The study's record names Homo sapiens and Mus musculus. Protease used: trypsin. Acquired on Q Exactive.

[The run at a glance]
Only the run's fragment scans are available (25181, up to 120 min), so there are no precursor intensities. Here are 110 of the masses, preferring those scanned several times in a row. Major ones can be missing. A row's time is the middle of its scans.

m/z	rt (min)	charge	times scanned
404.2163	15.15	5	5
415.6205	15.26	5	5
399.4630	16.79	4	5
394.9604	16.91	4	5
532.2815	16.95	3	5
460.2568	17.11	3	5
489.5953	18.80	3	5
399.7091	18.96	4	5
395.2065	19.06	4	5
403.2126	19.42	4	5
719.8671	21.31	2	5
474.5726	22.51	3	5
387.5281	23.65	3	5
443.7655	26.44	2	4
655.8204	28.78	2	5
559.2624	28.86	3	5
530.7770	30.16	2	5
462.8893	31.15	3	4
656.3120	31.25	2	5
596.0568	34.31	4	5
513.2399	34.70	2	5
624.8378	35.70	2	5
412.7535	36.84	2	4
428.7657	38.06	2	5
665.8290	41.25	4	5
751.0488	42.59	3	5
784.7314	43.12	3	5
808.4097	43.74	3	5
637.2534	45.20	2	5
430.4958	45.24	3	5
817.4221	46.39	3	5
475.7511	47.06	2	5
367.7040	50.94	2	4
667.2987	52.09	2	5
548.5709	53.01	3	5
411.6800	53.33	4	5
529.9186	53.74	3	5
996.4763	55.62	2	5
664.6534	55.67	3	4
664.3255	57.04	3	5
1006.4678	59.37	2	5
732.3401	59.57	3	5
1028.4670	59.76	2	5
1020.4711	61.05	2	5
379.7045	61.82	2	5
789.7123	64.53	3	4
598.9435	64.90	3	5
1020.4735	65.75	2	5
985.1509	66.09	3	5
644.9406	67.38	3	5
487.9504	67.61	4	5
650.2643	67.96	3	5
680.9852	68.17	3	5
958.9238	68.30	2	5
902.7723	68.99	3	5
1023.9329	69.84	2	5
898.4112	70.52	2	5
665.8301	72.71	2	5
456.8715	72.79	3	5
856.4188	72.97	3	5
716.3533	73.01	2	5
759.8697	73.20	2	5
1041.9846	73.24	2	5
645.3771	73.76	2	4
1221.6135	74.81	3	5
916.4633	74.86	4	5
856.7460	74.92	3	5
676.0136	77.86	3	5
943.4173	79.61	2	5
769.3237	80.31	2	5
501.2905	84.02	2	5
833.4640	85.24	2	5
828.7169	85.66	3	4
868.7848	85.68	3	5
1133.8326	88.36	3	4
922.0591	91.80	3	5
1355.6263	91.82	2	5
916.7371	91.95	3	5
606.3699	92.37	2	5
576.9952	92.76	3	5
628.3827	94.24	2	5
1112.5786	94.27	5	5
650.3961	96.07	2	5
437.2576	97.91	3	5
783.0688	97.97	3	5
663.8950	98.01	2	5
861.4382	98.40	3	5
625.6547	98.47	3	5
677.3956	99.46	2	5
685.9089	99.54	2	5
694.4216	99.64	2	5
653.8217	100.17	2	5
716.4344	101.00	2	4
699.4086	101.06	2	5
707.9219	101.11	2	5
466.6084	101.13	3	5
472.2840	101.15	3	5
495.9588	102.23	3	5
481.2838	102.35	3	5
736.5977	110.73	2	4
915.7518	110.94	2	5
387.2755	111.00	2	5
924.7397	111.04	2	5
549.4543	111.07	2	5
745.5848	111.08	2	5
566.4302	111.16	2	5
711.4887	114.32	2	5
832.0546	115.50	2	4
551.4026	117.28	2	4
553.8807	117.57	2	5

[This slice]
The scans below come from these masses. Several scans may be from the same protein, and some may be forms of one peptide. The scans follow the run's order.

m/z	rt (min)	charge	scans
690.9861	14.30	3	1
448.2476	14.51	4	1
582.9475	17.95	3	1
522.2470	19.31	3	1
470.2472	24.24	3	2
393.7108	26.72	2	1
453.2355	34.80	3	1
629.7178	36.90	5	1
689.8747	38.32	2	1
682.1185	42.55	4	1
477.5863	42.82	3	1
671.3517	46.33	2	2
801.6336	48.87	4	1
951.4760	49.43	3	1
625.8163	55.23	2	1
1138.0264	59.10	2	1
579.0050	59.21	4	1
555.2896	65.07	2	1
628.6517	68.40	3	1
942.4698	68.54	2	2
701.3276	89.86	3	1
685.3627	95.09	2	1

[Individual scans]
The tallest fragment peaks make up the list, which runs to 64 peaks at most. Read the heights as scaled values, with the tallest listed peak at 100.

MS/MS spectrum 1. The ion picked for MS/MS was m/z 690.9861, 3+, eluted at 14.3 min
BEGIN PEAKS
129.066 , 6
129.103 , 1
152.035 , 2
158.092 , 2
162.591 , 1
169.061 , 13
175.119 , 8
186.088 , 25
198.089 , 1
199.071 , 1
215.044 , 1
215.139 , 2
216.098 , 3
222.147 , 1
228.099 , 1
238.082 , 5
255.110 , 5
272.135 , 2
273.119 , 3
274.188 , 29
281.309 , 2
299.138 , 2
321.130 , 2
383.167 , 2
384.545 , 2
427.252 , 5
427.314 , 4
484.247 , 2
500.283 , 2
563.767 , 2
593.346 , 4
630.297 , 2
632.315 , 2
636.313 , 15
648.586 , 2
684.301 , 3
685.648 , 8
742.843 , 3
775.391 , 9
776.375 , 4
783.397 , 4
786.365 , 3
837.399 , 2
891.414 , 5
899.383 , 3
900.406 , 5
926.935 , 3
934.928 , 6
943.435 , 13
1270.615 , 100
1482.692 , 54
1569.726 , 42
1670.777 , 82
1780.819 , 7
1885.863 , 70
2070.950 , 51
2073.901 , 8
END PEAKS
First choice: GQSQTSPDHRSDTSSPEVR
Confidence: 0.99
Protein: Serine/arginine repetitive matrix protein 2 (SRRM2, Q9UQ35)
Matched peaks:
mz,ion
175.119,y(1)
274.188,y(2)
500.283,y(4)
775.391,y(7)
1270.615,y(11)
1482.692,y(13)
1569.726,y(14)
1670.777,y(15)
1885.863,y(17)
943.435,y(17)^2
186.088,b(2)
273.119,b(3)
899.383,b(17)^2
1780.819,y(16)-18
891.414,y(16)-17^2
934.928,y(17)-17^2
169.061,b(2)-17
255.110,b(3)-18
383.167,b(4)-18
158.092,a(2)
2070.950,prec
198.089,QS-18 internal
216.098,QS internal

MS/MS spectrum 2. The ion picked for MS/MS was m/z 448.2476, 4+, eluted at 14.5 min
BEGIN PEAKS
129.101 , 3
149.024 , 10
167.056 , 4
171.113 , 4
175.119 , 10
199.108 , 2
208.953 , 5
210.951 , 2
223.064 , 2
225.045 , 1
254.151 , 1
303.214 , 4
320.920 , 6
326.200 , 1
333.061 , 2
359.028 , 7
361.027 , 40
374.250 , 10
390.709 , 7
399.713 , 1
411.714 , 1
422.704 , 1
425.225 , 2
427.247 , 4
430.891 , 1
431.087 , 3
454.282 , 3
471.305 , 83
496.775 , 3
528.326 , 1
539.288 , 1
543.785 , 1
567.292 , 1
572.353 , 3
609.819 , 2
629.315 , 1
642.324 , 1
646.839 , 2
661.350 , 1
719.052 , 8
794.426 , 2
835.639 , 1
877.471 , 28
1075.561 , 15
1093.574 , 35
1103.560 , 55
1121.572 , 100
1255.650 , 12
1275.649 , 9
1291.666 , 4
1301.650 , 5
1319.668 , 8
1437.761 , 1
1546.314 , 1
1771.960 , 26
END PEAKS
First choice: EAVREGRPPEPTPAKR
Confidence: 0.99
Protein: Serine/arginine repetitive matrix protein 2 (SRRM2, Q9UQ35)
Matched peaks:
mz,ion
175.119,y(1)
303.214,y(2)
374.250,y(3)
471.305,y(4)
572.353,y(5)
642.324,b(6)
399.713,b(7)^2
496.775,b(9)^2
1121.572,b(10)
609.819,b(11)^2
1319.668,b(12)
539.288,b(15)^3
454.282,y(4)-17
326.200,y(6)-18^2
567.292,b(5)-18
390.709,b(7)-18^2
877.471,b(8)-18
1103.560,b(10)-18
1301.650,b(12)-18
1093.574,a(10)
171.113,AV internal
199.108,PT internal

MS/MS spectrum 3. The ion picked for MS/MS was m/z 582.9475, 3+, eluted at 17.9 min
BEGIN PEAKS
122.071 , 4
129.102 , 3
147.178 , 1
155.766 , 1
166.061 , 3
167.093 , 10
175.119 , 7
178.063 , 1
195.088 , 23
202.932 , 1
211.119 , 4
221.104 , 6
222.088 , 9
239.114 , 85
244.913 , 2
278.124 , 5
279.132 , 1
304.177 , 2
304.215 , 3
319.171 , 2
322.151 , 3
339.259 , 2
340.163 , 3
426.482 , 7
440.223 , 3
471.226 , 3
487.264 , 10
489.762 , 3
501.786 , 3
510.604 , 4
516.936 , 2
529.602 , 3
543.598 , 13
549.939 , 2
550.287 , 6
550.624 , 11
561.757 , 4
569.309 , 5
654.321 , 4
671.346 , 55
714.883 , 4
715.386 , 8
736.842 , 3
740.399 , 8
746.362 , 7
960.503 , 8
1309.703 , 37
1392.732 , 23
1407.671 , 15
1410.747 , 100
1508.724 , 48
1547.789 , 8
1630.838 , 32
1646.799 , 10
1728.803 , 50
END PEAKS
First choice: THTTALAGRS(ph)PSPASGR
Confidence: 0.95
Protein: Serine/arginine repetitive matrix protein 2 (SRRM2, Q9UQ35)
Matched peaks:
mz,ion
175.119,y(1)
319.171,y(3)
487.264,y(5)
671.346,y(7)
561.757,y(11)^2
1407.671,y(14)
1508.724,y(15)
239.114,b(2)
340.163,b(3)
221.104,b(4)^2
654.321,y(7)-17
569.309,y(12)-98^2
1309.703,y(14)-98
1410.747,y(15)-98
746.362,y(15)-17^2
1547.789,y(16)-98
322.151,b(3)-18
489.762,b(10)-98^2
211.119,a(2)
550.287,prec-98^3
550.624,prec-98^3 13C

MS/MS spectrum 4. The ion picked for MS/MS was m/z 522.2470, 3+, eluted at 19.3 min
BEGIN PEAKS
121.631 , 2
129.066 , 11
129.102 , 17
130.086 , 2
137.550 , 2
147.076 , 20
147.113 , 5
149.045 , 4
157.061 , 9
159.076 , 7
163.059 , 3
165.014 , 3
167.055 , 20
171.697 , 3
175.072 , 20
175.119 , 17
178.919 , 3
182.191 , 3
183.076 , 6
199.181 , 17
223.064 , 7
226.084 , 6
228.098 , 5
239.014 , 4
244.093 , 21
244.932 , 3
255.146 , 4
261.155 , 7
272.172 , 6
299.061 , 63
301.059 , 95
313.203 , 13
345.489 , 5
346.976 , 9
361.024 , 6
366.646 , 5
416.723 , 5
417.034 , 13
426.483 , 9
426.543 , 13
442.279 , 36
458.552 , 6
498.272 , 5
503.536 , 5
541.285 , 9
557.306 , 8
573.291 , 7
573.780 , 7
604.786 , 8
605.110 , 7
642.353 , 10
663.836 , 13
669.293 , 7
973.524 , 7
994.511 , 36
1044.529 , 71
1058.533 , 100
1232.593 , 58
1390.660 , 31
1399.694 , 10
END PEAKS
First choice: SSSASSPEM(ox)KDGLPR
Confidence: 0.99
Protein: Serine/arginine repetitive matrix protein 2 (SRRM2, Q9UQ35)
Matched peaks:
mz,ion
175.119,y(1)
272.172,y(2)
442.279,y(4)
557.306,y(5)
416.723,y(7)^2
1058.533,y(9)
573.291,y(10)^2
1232.593,y(11)
1390.660,y(13)
175.072,b(2)
255.146,y(2)-17
541.285,y(10)-64^2
157.061,b(2)-18
244.093,b(3)-18
147.076,a(2)

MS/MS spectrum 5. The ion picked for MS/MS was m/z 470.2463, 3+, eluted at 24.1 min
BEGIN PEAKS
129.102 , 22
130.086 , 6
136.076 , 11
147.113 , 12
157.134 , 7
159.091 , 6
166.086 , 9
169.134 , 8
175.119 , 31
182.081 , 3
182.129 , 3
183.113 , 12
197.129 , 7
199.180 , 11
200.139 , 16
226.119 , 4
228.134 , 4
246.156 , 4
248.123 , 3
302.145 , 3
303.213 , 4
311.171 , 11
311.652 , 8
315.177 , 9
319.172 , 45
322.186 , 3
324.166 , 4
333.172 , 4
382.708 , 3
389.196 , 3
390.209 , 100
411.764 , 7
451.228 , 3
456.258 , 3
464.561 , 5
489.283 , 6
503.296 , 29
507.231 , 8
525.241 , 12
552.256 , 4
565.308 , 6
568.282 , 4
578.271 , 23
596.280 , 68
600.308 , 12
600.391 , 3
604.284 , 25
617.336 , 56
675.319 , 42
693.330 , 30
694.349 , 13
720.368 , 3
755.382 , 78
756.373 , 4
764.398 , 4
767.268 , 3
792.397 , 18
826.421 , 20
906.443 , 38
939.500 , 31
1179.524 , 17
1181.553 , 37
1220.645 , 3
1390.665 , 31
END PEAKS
First choice: SAH(cam)ATAPVNIAGSR
Confidence: 0.70
Protein: Serine/arginine repetitive matrix protein 2 (SRRM2, Q9UQ35), if the peptide is right
Matched peaks:
mz,ion
175.119,y(1)
319.172,y(3)
390.209,y(4)
503.296,y(5)
617.336,y(6)
525.241,b(5)
596.280,b(6)
693.330,b(7)
792.397,b(8)
906.443,b(9)
302.145,y(3)-17
600.308,y(6)-17
507.231,b(5)-18
578.271,b(6)-18
675.319,b(7)-18
568.282,a(6)
169.134,PV-28 internal
197.129,PV internal
200.139,NI-28 internal
228.134,NI internal
311.171,PVN internal

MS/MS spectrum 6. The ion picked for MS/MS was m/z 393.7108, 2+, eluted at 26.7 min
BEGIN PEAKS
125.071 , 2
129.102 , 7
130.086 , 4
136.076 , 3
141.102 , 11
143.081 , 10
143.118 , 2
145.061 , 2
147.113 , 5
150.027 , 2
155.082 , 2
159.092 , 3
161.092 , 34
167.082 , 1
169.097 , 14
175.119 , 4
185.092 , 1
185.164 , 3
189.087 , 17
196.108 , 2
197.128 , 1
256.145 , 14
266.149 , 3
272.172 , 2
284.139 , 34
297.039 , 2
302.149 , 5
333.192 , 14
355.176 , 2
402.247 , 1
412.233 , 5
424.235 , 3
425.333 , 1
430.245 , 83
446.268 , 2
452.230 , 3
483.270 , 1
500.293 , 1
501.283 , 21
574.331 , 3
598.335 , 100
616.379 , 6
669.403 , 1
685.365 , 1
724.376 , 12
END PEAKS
First choice: TSPAPWK
Confidence: 0.99
Protein: Serine/arginine repetitive matrix protein 2 (SRRM2, Q9UQ35)
Matched peaks:
mz,ion
147.113,y(1)
333.192,y(2)
430.245,y(3)
501.283,y(4)
598.335,y(5)
685.365,y(6)
189.087,b(2)
129.102,y(1)-18
130.086,y(1)-17
412.233,y(3)-18
483.270,y(4)-18
161.092,a(2)
141.102,PA-28 internal
167.082,SP-18 internal
169.097,PA internal
185.092,SP internal
256.145,PW-28 internal
266.149,PAP internal
284.139,PW internal
355.176,APW internal
452.230,PAPW internal
159.092,immonium W

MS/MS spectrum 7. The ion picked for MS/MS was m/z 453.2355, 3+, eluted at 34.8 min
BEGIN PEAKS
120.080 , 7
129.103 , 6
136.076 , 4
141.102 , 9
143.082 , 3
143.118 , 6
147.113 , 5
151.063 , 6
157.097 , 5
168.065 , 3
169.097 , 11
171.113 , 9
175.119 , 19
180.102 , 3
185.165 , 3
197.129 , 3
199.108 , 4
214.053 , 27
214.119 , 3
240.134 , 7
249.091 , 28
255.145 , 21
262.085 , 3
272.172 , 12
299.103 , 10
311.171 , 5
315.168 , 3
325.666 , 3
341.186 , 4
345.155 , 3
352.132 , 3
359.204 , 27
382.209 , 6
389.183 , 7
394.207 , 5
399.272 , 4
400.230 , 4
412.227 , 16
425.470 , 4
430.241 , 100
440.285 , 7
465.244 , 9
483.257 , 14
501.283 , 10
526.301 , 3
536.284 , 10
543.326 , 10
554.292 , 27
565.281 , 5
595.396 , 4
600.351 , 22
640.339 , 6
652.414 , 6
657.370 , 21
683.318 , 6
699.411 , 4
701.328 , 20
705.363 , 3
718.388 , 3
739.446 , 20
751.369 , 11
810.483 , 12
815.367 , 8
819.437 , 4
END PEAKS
First choice: TPAAAAAM(ox)NLASPR
Confidence: 0.99
Protein: Serine/arginine repetitive matrix protein 2 (SRRM2, Q9UQ35)
Matched peaks:
mz,ion
175.119,y(1)
272.172,y(2)
359.204,y(3)
180.102,y(3)^2
430.241,y(4)
543.326,y(5)
657.370,y(6)
199.108,b(2)
341.186,b(4)
483.257,b(6)
554.292,b(7)
701.328,b(8)
815.367,b(9)
255.145,y(2)-17
412.227,y(4)-18
526.301,y(5)-17
640.339,y(6)-17
394.207,b(5)-18
465.244,b(6)-18
536.284,b(7)-18
683.318,b(8)-18
751.369,b(9)-64
171.113,a(2)
141.102,PA-28 internal
143.082,AA internal
169.097,PA internal
214.119,AAA internal
240.134,PAA internal
262.085,M(ox)N internal
311.171,PAAA internal
382.209,PAAAA internal

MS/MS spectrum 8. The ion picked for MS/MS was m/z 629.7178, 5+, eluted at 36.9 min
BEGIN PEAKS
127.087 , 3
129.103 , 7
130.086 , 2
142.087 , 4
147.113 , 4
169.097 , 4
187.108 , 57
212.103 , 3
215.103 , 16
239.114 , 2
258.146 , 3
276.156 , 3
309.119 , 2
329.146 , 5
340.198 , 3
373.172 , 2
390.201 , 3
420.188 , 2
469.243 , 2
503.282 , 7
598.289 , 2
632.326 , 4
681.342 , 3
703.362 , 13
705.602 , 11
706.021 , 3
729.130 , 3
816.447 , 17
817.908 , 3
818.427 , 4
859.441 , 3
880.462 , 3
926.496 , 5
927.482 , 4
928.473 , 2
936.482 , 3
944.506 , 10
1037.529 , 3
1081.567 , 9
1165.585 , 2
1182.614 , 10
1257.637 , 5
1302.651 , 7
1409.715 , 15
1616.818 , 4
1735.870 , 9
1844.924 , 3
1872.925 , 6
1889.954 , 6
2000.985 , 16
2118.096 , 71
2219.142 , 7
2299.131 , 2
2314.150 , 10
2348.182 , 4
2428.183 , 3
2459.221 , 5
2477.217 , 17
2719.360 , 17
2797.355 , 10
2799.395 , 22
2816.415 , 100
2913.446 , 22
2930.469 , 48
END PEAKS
First choice: DVNPGGKEETPGQRPAVTETHQLAELNEK
Confidence: 0.99
Protein: Serine/arginine repetitive matrix protein 2 (SRRM2, Q9UQ35)
Matched peaks:
mz,ion
147.113,y(1)
276.156,y(2)
390.201,y(3)
503.282,y(4)
632.326,y(5)
703.362,y(6)
816.447,y(7)
944.506,y(8)
1081.567,y(9)
1182.614,y(10)
2118.096,y(19)
2219.142,y(20)
2348.182,y(21)
2477.217,y(22)
2719.360,y(25)
2816.415,y(26)
2930.469,y(27)
215.103,b(2)
329.146,b(3)
129.103,y(1)-18
130.086,y(1)-17
258.146,y(2)-18
373.172,y(3)-17
926.496,y(8)-18
927.482,y(8)-17
1165.585,y(10)-17
2459.221,y(22)-18
2799.395,y(26)-17
2913.446,y(27)-17
187.108,a(2)
169.097,PA internal
212.103,NP internal
239.114,TH internal
340.198,PGGK internal
469.243,PGGKE internal

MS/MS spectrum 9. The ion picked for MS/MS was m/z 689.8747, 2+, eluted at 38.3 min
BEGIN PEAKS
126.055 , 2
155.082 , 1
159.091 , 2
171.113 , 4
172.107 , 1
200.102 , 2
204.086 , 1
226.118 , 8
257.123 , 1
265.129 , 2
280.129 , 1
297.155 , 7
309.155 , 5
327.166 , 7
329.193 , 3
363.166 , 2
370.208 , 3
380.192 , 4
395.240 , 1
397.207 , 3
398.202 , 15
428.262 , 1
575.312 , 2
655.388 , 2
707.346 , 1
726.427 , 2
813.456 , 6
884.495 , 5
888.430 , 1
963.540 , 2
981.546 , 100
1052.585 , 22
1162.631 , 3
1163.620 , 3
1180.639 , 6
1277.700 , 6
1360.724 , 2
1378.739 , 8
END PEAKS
First choice: TPQAPASANLVGPR
Confidence: 0.99
Protein: Serine/arginine repetitive matrix protein 2 (SRRM2, Q9UQ35)
Matched peaks:
mz,ion
329.193,y(3)
428.262,y(4)
655.388,y(6)
726.427,y(7)
813.456,y(8)
884.495,y(9)
981.546,y(10)
1052.585,y(11)
1180.639,y(12)
1277.700,y(13)
327.166,b(3)
398.202,b(4)
963.540,y(10)-18
1162.631,y(12)-18
1163.620,y(12)-17
309.155,b(3)-18
380.192,b(4)-18
171.113,a(2)
370.208,a(4)
1378.739,prec
155.082,GP internal
172.107,QA-28 internal
200.102,QA internal
226.118,PQ internal
297.155,PQA internal

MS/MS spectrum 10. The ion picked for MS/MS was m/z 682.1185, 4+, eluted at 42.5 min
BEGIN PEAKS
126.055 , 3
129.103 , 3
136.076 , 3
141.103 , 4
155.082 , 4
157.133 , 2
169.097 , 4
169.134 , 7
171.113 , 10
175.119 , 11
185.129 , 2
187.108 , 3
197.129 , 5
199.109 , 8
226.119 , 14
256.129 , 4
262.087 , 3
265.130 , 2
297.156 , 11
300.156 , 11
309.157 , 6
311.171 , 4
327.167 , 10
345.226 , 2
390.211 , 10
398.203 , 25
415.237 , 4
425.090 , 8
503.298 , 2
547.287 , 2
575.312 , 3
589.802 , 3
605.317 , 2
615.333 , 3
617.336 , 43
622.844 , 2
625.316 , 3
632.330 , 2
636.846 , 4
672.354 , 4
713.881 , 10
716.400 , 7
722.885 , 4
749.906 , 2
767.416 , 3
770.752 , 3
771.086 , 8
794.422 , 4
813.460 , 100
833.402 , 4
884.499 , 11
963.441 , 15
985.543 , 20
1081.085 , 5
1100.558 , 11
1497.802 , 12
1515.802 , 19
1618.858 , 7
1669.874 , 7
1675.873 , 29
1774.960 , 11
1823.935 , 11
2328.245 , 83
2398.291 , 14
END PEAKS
Compared with scan 9, the neutral mass is about 1346.71 Da heavier. Recurring here: that scan's b(3) and b(4). Moved by the same mass: that scan's y(3) to 1675.873 (y(17) here), y(4) to 1774.960 (y(18) here), y(10) to 2328.245 (y(24) here).
First choice: TPQAPASANLVGPR(me)SAHATAPVNIAGSR
Confidence: 0.80
Protein: Serine/arginine repetitive matrix protein 2 (SRRM2, Q9UQ35), if the peptide is right
Matched peaks:
mz,ion
175.119,y(1)
390.211,y(4)
503.298,y(5)
617.336,y(6)
716.400,y(7)
813.460,y(8)
884.499,y(9)
985.543,y(10)
1618.858,y(16)
1675.873,y(17)
1774.960,y(18)
2328.245,y(24)
199.109,b(2)
327.167,b(3)
398.203,b(4)
1669.874,b(17)
309.157,b(3)-18
722.885,b(15)-17^2
1515.802,b(16)-17
1823.935,b(19)-18
171.113,a(2)
141.103,AP-28 internal
155.082,GP internal
157.133,IA-28 internal
169.097,AP internal
169.134,PV-28 internal
185.129,IA internal
197.129,PV internal
226.119,PQ internal
256.129,PAS internal
297.156,PQA internal
311.171,PVN internal

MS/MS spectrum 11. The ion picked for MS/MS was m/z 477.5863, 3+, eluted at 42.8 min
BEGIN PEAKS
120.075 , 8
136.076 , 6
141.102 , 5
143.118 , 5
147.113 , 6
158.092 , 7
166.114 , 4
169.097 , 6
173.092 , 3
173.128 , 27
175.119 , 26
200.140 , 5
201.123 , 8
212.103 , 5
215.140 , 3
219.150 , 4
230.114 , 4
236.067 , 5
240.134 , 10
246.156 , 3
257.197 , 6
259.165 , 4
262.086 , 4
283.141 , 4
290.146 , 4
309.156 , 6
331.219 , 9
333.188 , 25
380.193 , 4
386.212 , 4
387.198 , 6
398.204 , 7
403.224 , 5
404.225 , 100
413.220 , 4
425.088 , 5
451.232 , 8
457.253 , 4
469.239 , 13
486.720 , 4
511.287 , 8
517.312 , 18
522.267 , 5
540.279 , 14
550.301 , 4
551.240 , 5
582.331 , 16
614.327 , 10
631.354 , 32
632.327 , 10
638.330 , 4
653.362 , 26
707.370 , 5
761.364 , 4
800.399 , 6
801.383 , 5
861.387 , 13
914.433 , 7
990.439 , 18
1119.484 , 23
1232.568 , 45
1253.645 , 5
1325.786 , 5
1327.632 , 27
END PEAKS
First choice: IPAASAAAM(ox)NLASAR
Confidence: 0.99
Protein: Serine/arginine repetitive matrix protein 2 (SRRM2, Q9UQ35)
Matched peaks:
mz,ion
175.119,y(1)
246.156,y(2)
333.188,y(3)
404.225,y(4)
517.312,y(5)
631.354,y(6)
511.287,b(6)
582.331,b(7)
653.362,b(8)
800.399,b(9)
914.433,b(10)
158.092,y(1)-17
386.212,y(4)-18
387.198,y(4)-17
614.327,y(6)-17
761.364,y(7)-17
141.102,PA-28 internal
169.097,PA internal
212.103,AAS-18 internal
230.114,AAS internal
240.134,PAA internal
262.086,M(ox)N internal
398.204,PAASA internal
469.239,PAASAA internal

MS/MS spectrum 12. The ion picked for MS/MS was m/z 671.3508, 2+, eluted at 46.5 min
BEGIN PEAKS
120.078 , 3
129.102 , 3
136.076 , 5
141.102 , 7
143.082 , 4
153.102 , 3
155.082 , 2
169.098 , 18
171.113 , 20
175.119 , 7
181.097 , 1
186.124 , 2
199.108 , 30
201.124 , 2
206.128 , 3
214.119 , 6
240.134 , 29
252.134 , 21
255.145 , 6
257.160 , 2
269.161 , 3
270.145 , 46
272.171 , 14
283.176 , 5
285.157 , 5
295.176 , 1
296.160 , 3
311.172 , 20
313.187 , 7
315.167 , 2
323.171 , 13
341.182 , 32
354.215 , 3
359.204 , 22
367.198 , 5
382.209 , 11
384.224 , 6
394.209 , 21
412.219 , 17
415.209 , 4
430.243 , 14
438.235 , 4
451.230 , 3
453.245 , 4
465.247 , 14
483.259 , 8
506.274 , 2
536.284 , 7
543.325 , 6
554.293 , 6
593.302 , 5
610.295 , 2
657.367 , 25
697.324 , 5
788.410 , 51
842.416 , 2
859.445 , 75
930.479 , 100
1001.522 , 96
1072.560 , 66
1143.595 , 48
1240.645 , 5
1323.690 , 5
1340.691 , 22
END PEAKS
Relative to scan 7, this peptide measures about 16.00 Da lighter. Shared peaks include scan 7's b(6), b(7), y(1), y(2), y(3), y(4), y(5) and y(6).
First choice: TPAAAAAMNLASPR
Confidence: 0.99
Protein: Serine/arginine repetitive matrix protein 2 (SRRM2, Q9UQ35)
Matched peaks:
mz,ion
175.119,y(1)
272.171,y(2)
359.204,y(3)
430.243,y(4)
543.325,y(5)
657.367,y(6)
788.410,y(7)
859.445,y(8)
930.479,y(9)
1001.522,y(10)
1072.560,y(11)
1143.595,y(12)
1240.645,y(13)
199.108,b(2)
270.145,b(3)
341.182,b(4)
412.219,b(5)
483.259,b(6)
554.293,b(7)
255.145,y(2)-17
842.416,y(8)-17
181.097,b(2)-18
252.134,b(3)-18
323.171,b(4)-18
394.209,b(5)-18
465.247,b(6)-18
536.284,b(7)-18
171.113,a(2)
313.187,a(4)
384.224,a(5)
141.102,PA-28 internal
143.082,AA internal
169.098,PA internal
214.119,AAA internal
240.134,PAA internal
285.157,AAAA internal
311.172,PAAA internal
382.209,PAAAA internal
453.245,PAAAAA internal

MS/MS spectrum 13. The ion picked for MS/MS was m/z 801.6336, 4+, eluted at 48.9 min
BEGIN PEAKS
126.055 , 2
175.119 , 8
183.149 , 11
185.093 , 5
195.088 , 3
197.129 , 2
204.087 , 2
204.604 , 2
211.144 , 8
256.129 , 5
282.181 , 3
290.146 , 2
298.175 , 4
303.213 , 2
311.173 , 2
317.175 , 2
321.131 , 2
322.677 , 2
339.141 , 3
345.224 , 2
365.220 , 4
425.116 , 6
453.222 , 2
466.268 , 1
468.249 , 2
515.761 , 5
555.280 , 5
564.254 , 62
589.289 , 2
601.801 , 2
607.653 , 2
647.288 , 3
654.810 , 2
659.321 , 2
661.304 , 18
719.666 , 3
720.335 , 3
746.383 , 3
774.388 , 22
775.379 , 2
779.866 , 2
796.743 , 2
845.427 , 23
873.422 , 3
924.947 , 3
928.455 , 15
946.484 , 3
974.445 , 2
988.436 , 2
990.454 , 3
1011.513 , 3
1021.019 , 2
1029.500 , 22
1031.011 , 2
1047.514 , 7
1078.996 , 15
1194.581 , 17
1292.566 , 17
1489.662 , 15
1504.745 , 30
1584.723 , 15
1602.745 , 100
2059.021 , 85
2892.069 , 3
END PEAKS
First choice: HGGSPQPLATTPLSQEPVNPPSEAS(ph)PTRDR
Confidence: 0.80
Alternative assignments: HGGSPQPLATTPLSQEPVNPPS(ph)EASPTRDR 0.15
Protein: Serine/arginine repetitive matrix protein 2 (SRRM2, Q9UQ35)
Matched peaks for the leading candidate:
mz,ion
175.119,y(1)
290.146,y(2)
322.677,y(5)^2
1292.566,y(11)
1602.745,y(14)
1078.996,y(19)^2
719.666,y(19)^3
195.088,b(2)
339.141,b(4)
564.254,b(6)
661.304,b(7)
774.388,b(8)
845.427,b(9)
946.484,b(10)
1047.514,b(11)
1194.581,y(11)-98
654.810,y(12)-98^2
1504.745,y(14)-98
1584.723,y(14)-18
924.947,y(17)-98^2
2059.021,y(19)-98
321.131,b(4)-18
928.455,b(10)-18
1029.500,b(11)-18
183.149,PL-28 internal
185.093,SP internal
197.129,PV internal
211.144,PL internal
282.181,PLA internal
298.175,PLS internal
311.173,PVN internal
555.280,PLSQE internal

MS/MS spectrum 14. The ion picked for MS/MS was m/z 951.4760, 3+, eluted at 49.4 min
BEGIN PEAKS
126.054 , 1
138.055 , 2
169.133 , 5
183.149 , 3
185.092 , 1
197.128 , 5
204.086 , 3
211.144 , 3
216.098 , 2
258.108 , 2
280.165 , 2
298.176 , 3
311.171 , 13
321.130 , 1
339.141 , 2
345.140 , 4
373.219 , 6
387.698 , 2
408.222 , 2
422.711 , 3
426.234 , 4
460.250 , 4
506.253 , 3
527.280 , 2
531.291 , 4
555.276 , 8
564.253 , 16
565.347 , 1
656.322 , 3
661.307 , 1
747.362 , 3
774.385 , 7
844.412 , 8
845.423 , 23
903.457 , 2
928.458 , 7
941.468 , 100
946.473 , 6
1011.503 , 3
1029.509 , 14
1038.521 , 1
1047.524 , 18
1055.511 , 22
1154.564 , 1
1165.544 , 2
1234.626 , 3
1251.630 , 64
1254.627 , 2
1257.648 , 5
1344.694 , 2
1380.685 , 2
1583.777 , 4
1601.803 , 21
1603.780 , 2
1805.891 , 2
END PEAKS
First choice: HGGSPQPLATTPLSQEPVNPPSEASPTR
Confidence: 0.99
Protein: Serine/arginine repetitive matrix protein 2 (SRRM2, Q9UQ35)
Matched peaks:
mz,ion
373.219,y(3)
460.250,y(4)
531.291,y(5)
747.362,y(7)
844.412,y(8)
422.711,y(8)^2
941.468,y(9)
1055.511,y(10)
1154.564,y(11)
1251.630,y(12)
1380.685,y(13)
1805.891,y(17)
903.457,y(17)^2
339.141,b(4)
564.253,b(6)
661.307,b(7)
774.385,b(8)
387.698,b(8)^2
845.423,b(9)
946.473,b(10)
1047.524,b(11)
1257.648,b(13)
1344.694,b(14)
1601.803,b(16)
1234.626,y(12)-17
321.130,b(4)-18
928.458,b(10)-18
1029.509,b(11)-18
1583.777,b(16)-18
169.133,PV-28 internal
183.149,PL-28 internal
185.092,SP internal
197.128,PV internal
211.144,PL internal
216.098,SQ internal
258.108,QE internal
280.165,PLS-18 internal
298.176,PLS internal
311.171,PVN internal
345.140,SQE internal
408.222,PVNP internal
426.234,PLSQ internal
555.276,PLSQE internal

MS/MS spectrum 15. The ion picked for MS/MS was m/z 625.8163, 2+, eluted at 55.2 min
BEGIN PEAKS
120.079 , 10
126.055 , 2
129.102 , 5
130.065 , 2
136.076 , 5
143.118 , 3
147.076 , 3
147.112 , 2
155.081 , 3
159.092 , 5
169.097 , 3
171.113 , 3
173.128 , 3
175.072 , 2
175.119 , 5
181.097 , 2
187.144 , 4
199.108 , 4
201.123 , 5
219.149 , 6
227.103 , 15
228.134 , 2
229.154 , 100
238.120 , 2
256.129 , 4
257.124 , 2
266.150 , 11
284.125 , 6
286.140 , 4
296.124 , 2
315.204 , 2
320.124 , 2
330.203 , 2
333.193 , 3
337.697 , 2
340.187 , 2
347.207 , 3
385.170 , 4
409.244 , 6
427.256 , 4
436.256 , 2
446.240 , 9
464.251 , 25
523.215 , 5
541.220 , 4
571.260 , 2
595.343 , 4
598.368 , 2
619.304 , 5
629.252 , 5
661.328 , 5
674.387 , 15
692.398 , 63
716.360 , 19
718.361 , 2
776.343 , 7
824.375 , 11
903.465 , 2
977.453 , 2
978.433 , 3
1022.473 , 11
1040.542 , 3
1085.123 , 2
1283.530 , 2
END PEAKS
First choice: SSTGPEPPAPTPL
Confidence: 0.99
Protein: Serine/arginine repetitive matrix protein 2 (SRRM2, Q9UQ35)
Matched peaks:
mz,ion
229.154,y(2)
330.203,y(3)
427.256,y(4)
595.343,y(6)
692.398,y(7)
175.072,b(2)
824.375,b(9)
1022.473,b(11)
409.244,y(4)-18
674.387,y(7)-18
541.220,b(6)-18
147.076,a(2)
155.081,GP internal
169.097,PA internal
171.113,PT-28 internal
181.097,PT-18 internal
199.108,PT internal
227.103,PE internal
238.120,TGP-18 internal
256.129,TGP internal
266.150,PPA internal
284.125,GPE internal
385.170,TGPE internal
464.251,PPAPT internal

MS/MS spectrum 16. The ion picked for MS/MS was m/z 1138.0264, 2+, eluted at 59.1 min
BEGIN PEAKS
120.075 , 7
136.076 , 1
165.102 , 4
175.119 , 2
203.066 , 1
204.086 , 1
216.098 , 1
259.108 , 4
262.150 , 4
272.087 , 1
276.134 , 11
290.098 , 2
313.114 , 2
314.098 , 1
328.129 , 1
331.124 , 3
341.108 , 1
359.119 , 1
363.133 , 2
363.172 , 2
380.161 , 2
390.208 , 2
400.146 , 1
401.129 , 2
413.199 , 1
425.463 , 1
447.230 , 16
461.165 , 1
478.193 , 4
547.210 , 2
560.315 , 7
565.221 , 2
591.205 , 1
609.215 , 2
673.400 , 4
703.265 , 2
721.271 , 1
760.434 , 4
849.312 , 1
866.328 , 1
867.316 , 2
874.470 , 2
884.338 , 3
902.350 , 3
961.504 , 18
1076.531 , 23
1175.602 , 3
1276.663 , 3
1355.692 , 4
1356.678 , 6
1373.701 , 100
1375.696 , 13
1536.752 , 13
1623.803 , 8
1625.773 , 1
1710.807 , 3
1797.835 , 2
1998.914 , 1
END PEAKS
First choice: FQSDSSSYPTVDSNSLLGQSR
Confidence: 0.99
Protein: Serine/arginine repetitive matrix protein 2 (SRRM2, Q9UQ35)
Matched peaks:
mz,ion
175.119,y(1)
262.150,y(2)
390.208,y(3)
447.230,y(4)
560.315,y(5)
673.400,y(6)
760.434,y(7)
874.470,y(8)
961.504,y(9)
1076.531,y(10)
1175.602,y(11)
1276.663,y(12)
1373.701,y(13)
1536.752,y(14)
1623.803,y(15)
1710.807,y(16)
1797.835,y(17)
276.134,b(2)
363.172,b(3)
478.193,b(4)
565.221,b(5)
902.350,b(8)
1355.692,y(13)-18
1356.678,y(13)-17
259.108,b(2)-17
461.165,b(4)-17
547.210,b(5)-18
721.271,b(7)-18
884.338,b(8)-18
203.066,SD internal
216.098,QS internal
272.087,SDS-18 internal
290.098,SDS internal
313.114,QSD-18 internal
331.124,QSD internal
413.199,PTVD internal
136.076,immonium Y

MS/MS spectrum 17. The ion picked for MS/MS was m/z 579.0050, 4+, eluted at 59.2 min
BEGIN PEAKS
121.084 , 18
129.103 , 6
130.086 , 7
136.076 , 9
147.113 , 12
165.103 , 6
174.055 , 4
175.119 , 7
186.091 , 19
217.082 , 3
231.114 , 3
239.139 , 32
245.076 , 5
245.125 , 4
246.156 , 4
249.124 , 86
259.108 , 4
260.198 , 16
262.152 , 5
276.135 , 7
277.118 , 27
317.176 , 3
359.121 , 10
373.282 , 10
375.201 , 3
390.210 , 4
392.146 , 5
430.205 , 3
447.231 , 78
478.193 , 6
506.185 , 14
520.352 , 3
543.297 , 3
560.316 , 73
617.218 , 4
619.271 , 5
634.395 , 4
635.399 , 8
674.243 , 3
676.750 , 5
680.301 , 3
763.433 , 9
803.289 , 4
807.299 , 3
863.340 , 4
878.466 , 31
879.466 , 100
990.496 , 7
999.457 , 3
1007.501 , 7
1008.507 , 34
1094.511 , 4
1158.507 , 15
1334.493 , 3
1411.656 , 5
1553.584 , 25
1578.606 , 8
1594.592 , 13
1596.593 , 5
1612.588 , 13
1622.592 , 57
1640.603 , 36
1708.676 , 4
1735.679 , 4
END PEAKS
Relative to scan 16, the neutral mass is about 37.95 Da heavier. Recurring here: scan 16's b(2), b(4), y(1), y(2), y(3), y(4) and y(5). Shifted by that mass: scan 16's y(13) to 1411.656.
First choice: FQSDSSSYPTVDSNSLLGQSR plus a calcium ion in place of two protons (+37.947 Da), site not determined
Confidence: 0.90
Protein: Serine/arginine repetitive matrix protein 2 (SRRM2, Q9UQ35)
Matched peaks:
mz,ion
175.119,y(1)
262.152,y(2)
390.210,y(3)
447.231,y(4)
560.316,y(5)
1411.656,y(13)
276.135,b(2)
478.193,b(4)
1553.584,b(14)
1640.603,b(15)
245.125,y(2)-17
430.205,y(4)-17
259.108,b(2)-17
1334.493,b(12)-18
1622.592,b(15)-18
1735.679,b(16)-18
136.076,immonium Y

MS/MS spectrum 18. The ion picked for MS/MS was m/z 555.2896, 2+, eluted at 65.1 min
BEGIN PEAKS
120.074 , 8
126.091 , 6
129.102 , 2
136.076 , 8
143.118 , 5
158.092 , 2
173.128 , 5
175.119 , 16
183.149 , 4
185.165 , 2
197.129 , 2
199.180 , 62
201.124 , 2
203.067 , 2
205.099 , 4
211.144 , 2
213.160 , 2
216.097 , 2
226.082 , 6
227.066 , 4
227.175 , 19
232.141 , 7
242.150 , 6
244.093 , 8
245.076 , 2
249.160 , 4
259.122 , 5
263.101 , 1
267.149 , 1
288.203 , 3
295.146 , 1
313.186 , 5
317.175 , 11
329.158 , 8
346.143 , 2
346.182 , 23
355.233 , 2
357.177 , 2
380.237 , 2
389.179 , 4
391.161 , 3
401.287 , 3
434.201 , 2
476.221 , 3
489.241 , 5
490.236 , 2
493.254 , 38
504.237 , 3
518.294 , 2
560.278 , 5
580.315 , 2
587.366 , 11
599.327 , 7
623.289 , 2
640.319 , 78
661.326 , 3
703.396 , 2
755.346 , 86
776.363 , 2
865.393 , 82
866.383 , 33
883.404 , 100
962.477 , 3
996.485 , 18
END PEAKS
First choice: LLQDFFNGR
Confidence: 0.99
Protein: Heat shock 70 kDa protein 1A (HSPA1A, P0DMV8) (or a close relative)
Matched peaks:
mz,ion
175.119,y(1)
232.141,y(2)
346.182,y(3)
493.254,y(4)
640.319,y(5)
755.346,y(6)
883.404,y(7)
996.485,y(8)
227.175,b(2)
355.233,b(3)
158.092,y(1)-17
329.158,y(3)-17
476.221,y(4)-17
623.289,y(5)-17
865.393,y(7)-18
866.383,y(7)-17
490.236,y(8)-17^2
199.180,a(2)
216.097,QD-28 internal
242.150,LQ internal
244.093,QD internal
263.101,DF internal
267.149,FF-28 internal
295.146,FF internal
357.177,LQD internal
391.161,QDF internal

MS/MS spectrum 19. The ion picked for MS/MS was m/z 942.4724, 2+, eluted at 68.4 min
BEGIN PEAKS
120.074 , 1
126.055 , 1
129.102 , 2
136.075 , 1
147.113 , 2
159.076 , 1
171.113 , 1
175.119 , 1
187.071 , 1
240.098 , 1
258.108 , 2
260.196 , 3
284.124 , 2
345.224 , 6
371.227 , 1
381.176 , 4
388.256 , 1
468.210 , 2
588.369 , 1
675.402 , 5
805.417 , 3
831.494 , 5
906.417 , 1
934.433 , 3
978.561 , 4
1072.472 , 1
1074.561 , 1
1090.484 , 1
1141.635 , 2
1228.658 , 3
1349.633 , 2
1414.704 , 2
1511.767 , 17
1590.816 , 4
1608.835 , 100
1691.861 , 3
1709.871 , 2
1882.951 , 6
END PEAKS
First choice: SSTPPGESYFGVSSLQLK
Confidence: 0.99
Protein: Serine/arginine repetitive matrix protein 2 (SRRM2, Q9UQ35)
Matched peaks:
mz,ion
147.113,y(1)
260.196,y(2)
388.256,y(3)
588.369,y(5)
675.402,y(6)
831.494,y(8)
978.561,y(9)
1141.635,y(10)
1228.658,y(11)
1414.704,y(13)
1511.767,y(14)
1608.835,y(15)
1709.871,y(16)
129.102,y(1)-18
371.227,y(3)-17
1590.816,y(15)-18
1691.861,y(16)-18
258.108,b(3)-18
159.076,GE-28 internal
187.071,GE internal
284.124,PGE internal
381.176,PPGE internal
468.210,PPGES internal
136.075,immonium Y

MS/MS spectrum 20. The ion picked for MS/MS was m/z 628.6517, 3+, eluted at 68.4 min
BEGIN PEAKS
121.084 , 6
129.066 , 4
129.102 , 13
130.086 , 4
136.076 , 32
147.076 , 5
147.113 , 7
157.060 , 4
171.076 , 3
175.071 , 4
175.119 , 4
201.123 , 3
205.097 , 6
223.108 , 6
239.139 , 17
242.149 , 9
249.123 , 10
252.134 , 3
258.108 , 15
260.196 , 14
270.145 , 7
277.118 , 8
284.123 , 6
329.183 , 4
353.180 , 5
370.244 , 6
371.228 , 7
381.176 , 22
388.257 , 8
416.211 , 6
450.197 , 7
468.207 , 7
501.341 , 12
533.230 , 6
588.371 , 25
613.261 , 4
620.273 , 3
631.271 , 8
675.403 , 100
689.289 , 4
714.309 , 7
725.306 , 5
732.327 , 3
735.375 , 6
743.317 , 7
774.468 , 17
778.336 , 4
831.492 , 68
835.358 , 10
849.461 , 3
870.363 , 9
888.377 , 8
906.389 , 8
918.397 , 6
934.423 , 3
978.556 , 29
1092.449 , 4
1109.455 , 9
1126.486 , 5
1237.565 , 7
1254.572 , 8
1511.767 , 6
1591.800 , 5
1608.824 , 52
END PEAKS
Same neutral mass as scan 19, at another charge and at about the same time. The peaks in common include scan 19's y(2), y(3), y(5), y(6), y(8), y(9), y(14) and y(15).
First choice: SSTPPGESYFGVSSLQLK
Confidence: 0.99
Protein: Serine/arginine repetitive matrix protein 2 (SRRM2, Q9UQ35)
Matched peaks:
mz,ion
147.113,y(1)
260.196,y(2)
388.257,y(3)
501.341,y(4)
588.371,y(5)
675.403,y(6)
774.468,y(7)
831.492,y(8)
978.556,y(9)
1511.767,y(14)
1608.824,y(15)
175.071,b(2)
743.317,b(8)
906.389,b(9)
129.102,y(1)-18
130.086,y(1)-17
370.244,y(3)-18
371.228,y(3)-17
1591.800,y(15)-17
157.060,b(2)-18
258.108,b(3)-18
725.306,b(8)-18
888.377,b(9)-18
1092.449,b(11)-18
147.076,a(2)
201.123,SL internal
205.097,FG internal
242.149,LQ internal
252.134,PPG internal
284.123,PGE internal
329.183,SLQ internal
353.180,TPPG internal
381.176,PPGE internal
416.211,SSLQ internal
468.207,PPGES internal
631.271,PPGESY internal
136.076,immonium Y

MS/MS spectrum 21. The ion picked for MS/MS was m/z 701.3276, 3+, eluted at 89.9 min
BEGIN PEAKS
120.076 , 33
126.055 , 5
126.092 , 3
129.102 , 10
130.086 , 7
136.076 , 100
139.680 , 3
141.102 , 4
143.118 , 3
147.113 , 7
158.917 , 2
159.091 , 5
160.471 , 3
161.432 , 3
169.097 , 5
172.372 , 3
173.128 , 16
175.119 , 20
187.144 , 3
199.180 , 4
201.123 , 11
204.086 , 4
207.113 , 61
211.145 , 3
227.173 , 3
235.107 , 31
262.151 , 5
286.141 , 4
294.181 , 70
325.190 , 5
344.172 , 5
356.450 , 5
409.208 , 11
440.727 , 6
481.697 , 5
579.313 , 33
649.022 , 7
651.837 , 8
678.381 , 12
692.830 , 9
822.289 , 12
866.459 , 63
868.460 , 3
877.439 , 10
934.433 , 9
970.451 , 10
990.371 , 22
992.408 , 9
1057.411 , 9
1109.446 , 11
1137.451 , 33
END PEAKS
First choice: YADDSFTPAFVSTVGIDFK, carrying a sodium ion in place of a proton (+21.982 Da) at an undetermined site
Confidence: 0.90
Protein: Ras-related protein Rab-3D (RAB3D, O95716) (or a close relative)
Matched peaks:
mz,ion
147.113,y(1)
294.181,y(2)
409.208,y(3)
579.313,y(5)
678.381,y(6)
866.459,y(8)
934.433,y(17)^2
235.107,b(2)
822.289,b(7)
990.371,b(9)
1137.451,b(10)
129.102,y(1)-18
130.086,y(1)-17
207.113,a(2)
1109.446,a(10)
141.102,PA-28 internal
169.097,PA internal
173.128,TV-28 internal
201.123,TV internal
286.141,GID internal
136.076,immonium Y

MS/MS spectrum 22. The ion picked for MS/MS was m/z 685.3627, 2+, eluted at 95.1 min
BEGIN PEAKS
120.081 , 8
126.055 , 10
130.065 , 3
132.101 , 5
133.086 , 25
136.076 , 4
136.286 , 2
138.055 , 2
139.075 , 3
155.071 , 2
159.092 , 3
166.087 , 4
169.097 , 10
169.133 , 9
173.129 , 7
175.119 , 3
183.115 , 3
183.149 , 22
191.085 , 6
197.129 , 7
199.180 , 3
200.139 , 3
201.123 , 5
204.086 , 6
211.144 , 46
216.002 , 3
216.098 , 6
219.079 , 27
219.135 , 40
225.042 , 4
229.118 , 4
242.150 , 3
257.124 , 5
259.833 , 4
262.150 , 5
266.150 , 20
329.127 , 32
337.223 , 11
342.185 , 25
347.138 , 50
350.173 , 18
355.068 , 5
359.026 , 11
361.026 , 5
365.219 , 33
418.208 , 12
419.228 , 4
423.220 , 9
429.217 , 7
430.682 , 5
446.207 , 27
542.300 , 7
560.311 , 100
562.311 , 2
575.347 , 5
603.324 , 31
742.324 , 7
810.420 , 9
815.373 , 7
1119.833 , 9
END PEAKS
First choice: MSQVPAPVPLMSL
Confidence: 0.99
Protein: Serine/arginine repetitive matrix protein 2 (SRRM2, Q9UQ35)
Matched peaks:
mz,ion
132.101,y(1)
219.135,y(2)
350.173,y(3)
560.311,y(5)
219.079,b(2)
347.138,b(3)
446.207,b(4)
810.420,b(8)
201.123,y(2)-18
542.300,y(5)-18
329.127,b(3)-18
191.085,a(2)
418.208,a(4)
169.097,PA internal
169.133,VP-28 internal
183.149,PL-28 internal
197.129,VP internal
211.144,PL internal
216.098,SQ internal
266.150,PAP internal
342.185,PLM internal
365.219,VPAP internal
429.217,PLMS internal

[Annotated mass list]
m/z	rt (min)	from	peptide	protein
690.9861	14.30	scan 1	GQSQTSPDHRSDTSSPEVR	SRRM2
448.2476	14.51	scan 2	EAVREGRPPEPTPAKR	SRRM2
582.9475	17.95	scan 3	THTTALAGRS(ph)PSPASGR	SRRM2
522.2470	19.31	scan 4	SSSASSPEM(ox)KDGLPR	SRRM2
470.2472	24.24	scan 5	SAH(cam)ATAPVNIAGSR (uncertain)	SRRM2, if the peptide is right
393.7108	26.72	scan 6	TSPAPWK	SRRM2
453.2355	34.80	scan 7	TPAAAAAM(ox)NLASPR	SRRM2
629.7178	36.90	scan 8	DVNPGGKEETPGQRPAVTETHQLAELNEK	SRRM2
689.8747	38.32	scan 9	TPQAPASANLVGPR	SRRM2
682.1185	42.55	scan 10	TPQAPASANLVGPR(me)SAHATAPVNIAGSR (uncertain)	SRRM2, if the peptide is right
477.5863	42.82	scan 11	IPAASAAAM(ox)NLASAR	SRRM2
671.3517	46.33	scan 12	TPAAAAAMNLASPR	SRRM2
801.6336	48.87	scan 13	HGGSPQPLATTPLSQEPVNPPSEAS(ph)PTRDR (site uncertain)	SRRM2
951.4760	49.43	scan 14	HGGSPQPLATTPLSQEPVNPPSEASPTR	SRRM2
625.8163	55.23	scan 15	SSTGPEPPAPTPL	SRRM2
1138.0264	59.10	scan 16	FQSDSSSYPTVDSNSLLGQSR	SRRM2
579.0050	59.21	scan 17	FQSDSSSYPTVDSNSLLGQSR with a calcium ion in place of two protons (+37.947 Da); the site is not settled	SRRM2
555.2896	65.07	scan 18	LLQDFFNGR	HSPA1A (or a close relative)
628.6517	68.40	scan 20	SSTPPGESYFGVSSLQLK	SRRM2
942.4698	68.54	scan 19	SSTPPGESYFGVSSLQLK	SRRM2
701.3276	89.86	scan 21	YADDSFTPAFVSTVGIDFK + a sodium ion in place of a proton (+21.982 Da) (site open)	RAB3D (or a close relative)
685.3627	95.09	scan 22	MSQVPAPVPLMSL	SRRM2

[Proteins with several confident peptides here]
- Scans 1, 2, 3, 4, 6, 7, 8, 9, 11, 12, 13, 14, 15, 16, 17, 19, 20 and 22: 15 peptides of Serine/arginine repetitive matrix protein 2 (SRRM2, Q9UQ35). These scans cover residues 102-130, 286-302, 357-369, 374-403, 1041-1077, 1138-1158, 1419-1433, 1856-1862, 2208-2220, 2232-2246, 2261-2274, 2329-2342 and 2588-2603 of its 2752 residues. Scans 5 and 10 may belong here too.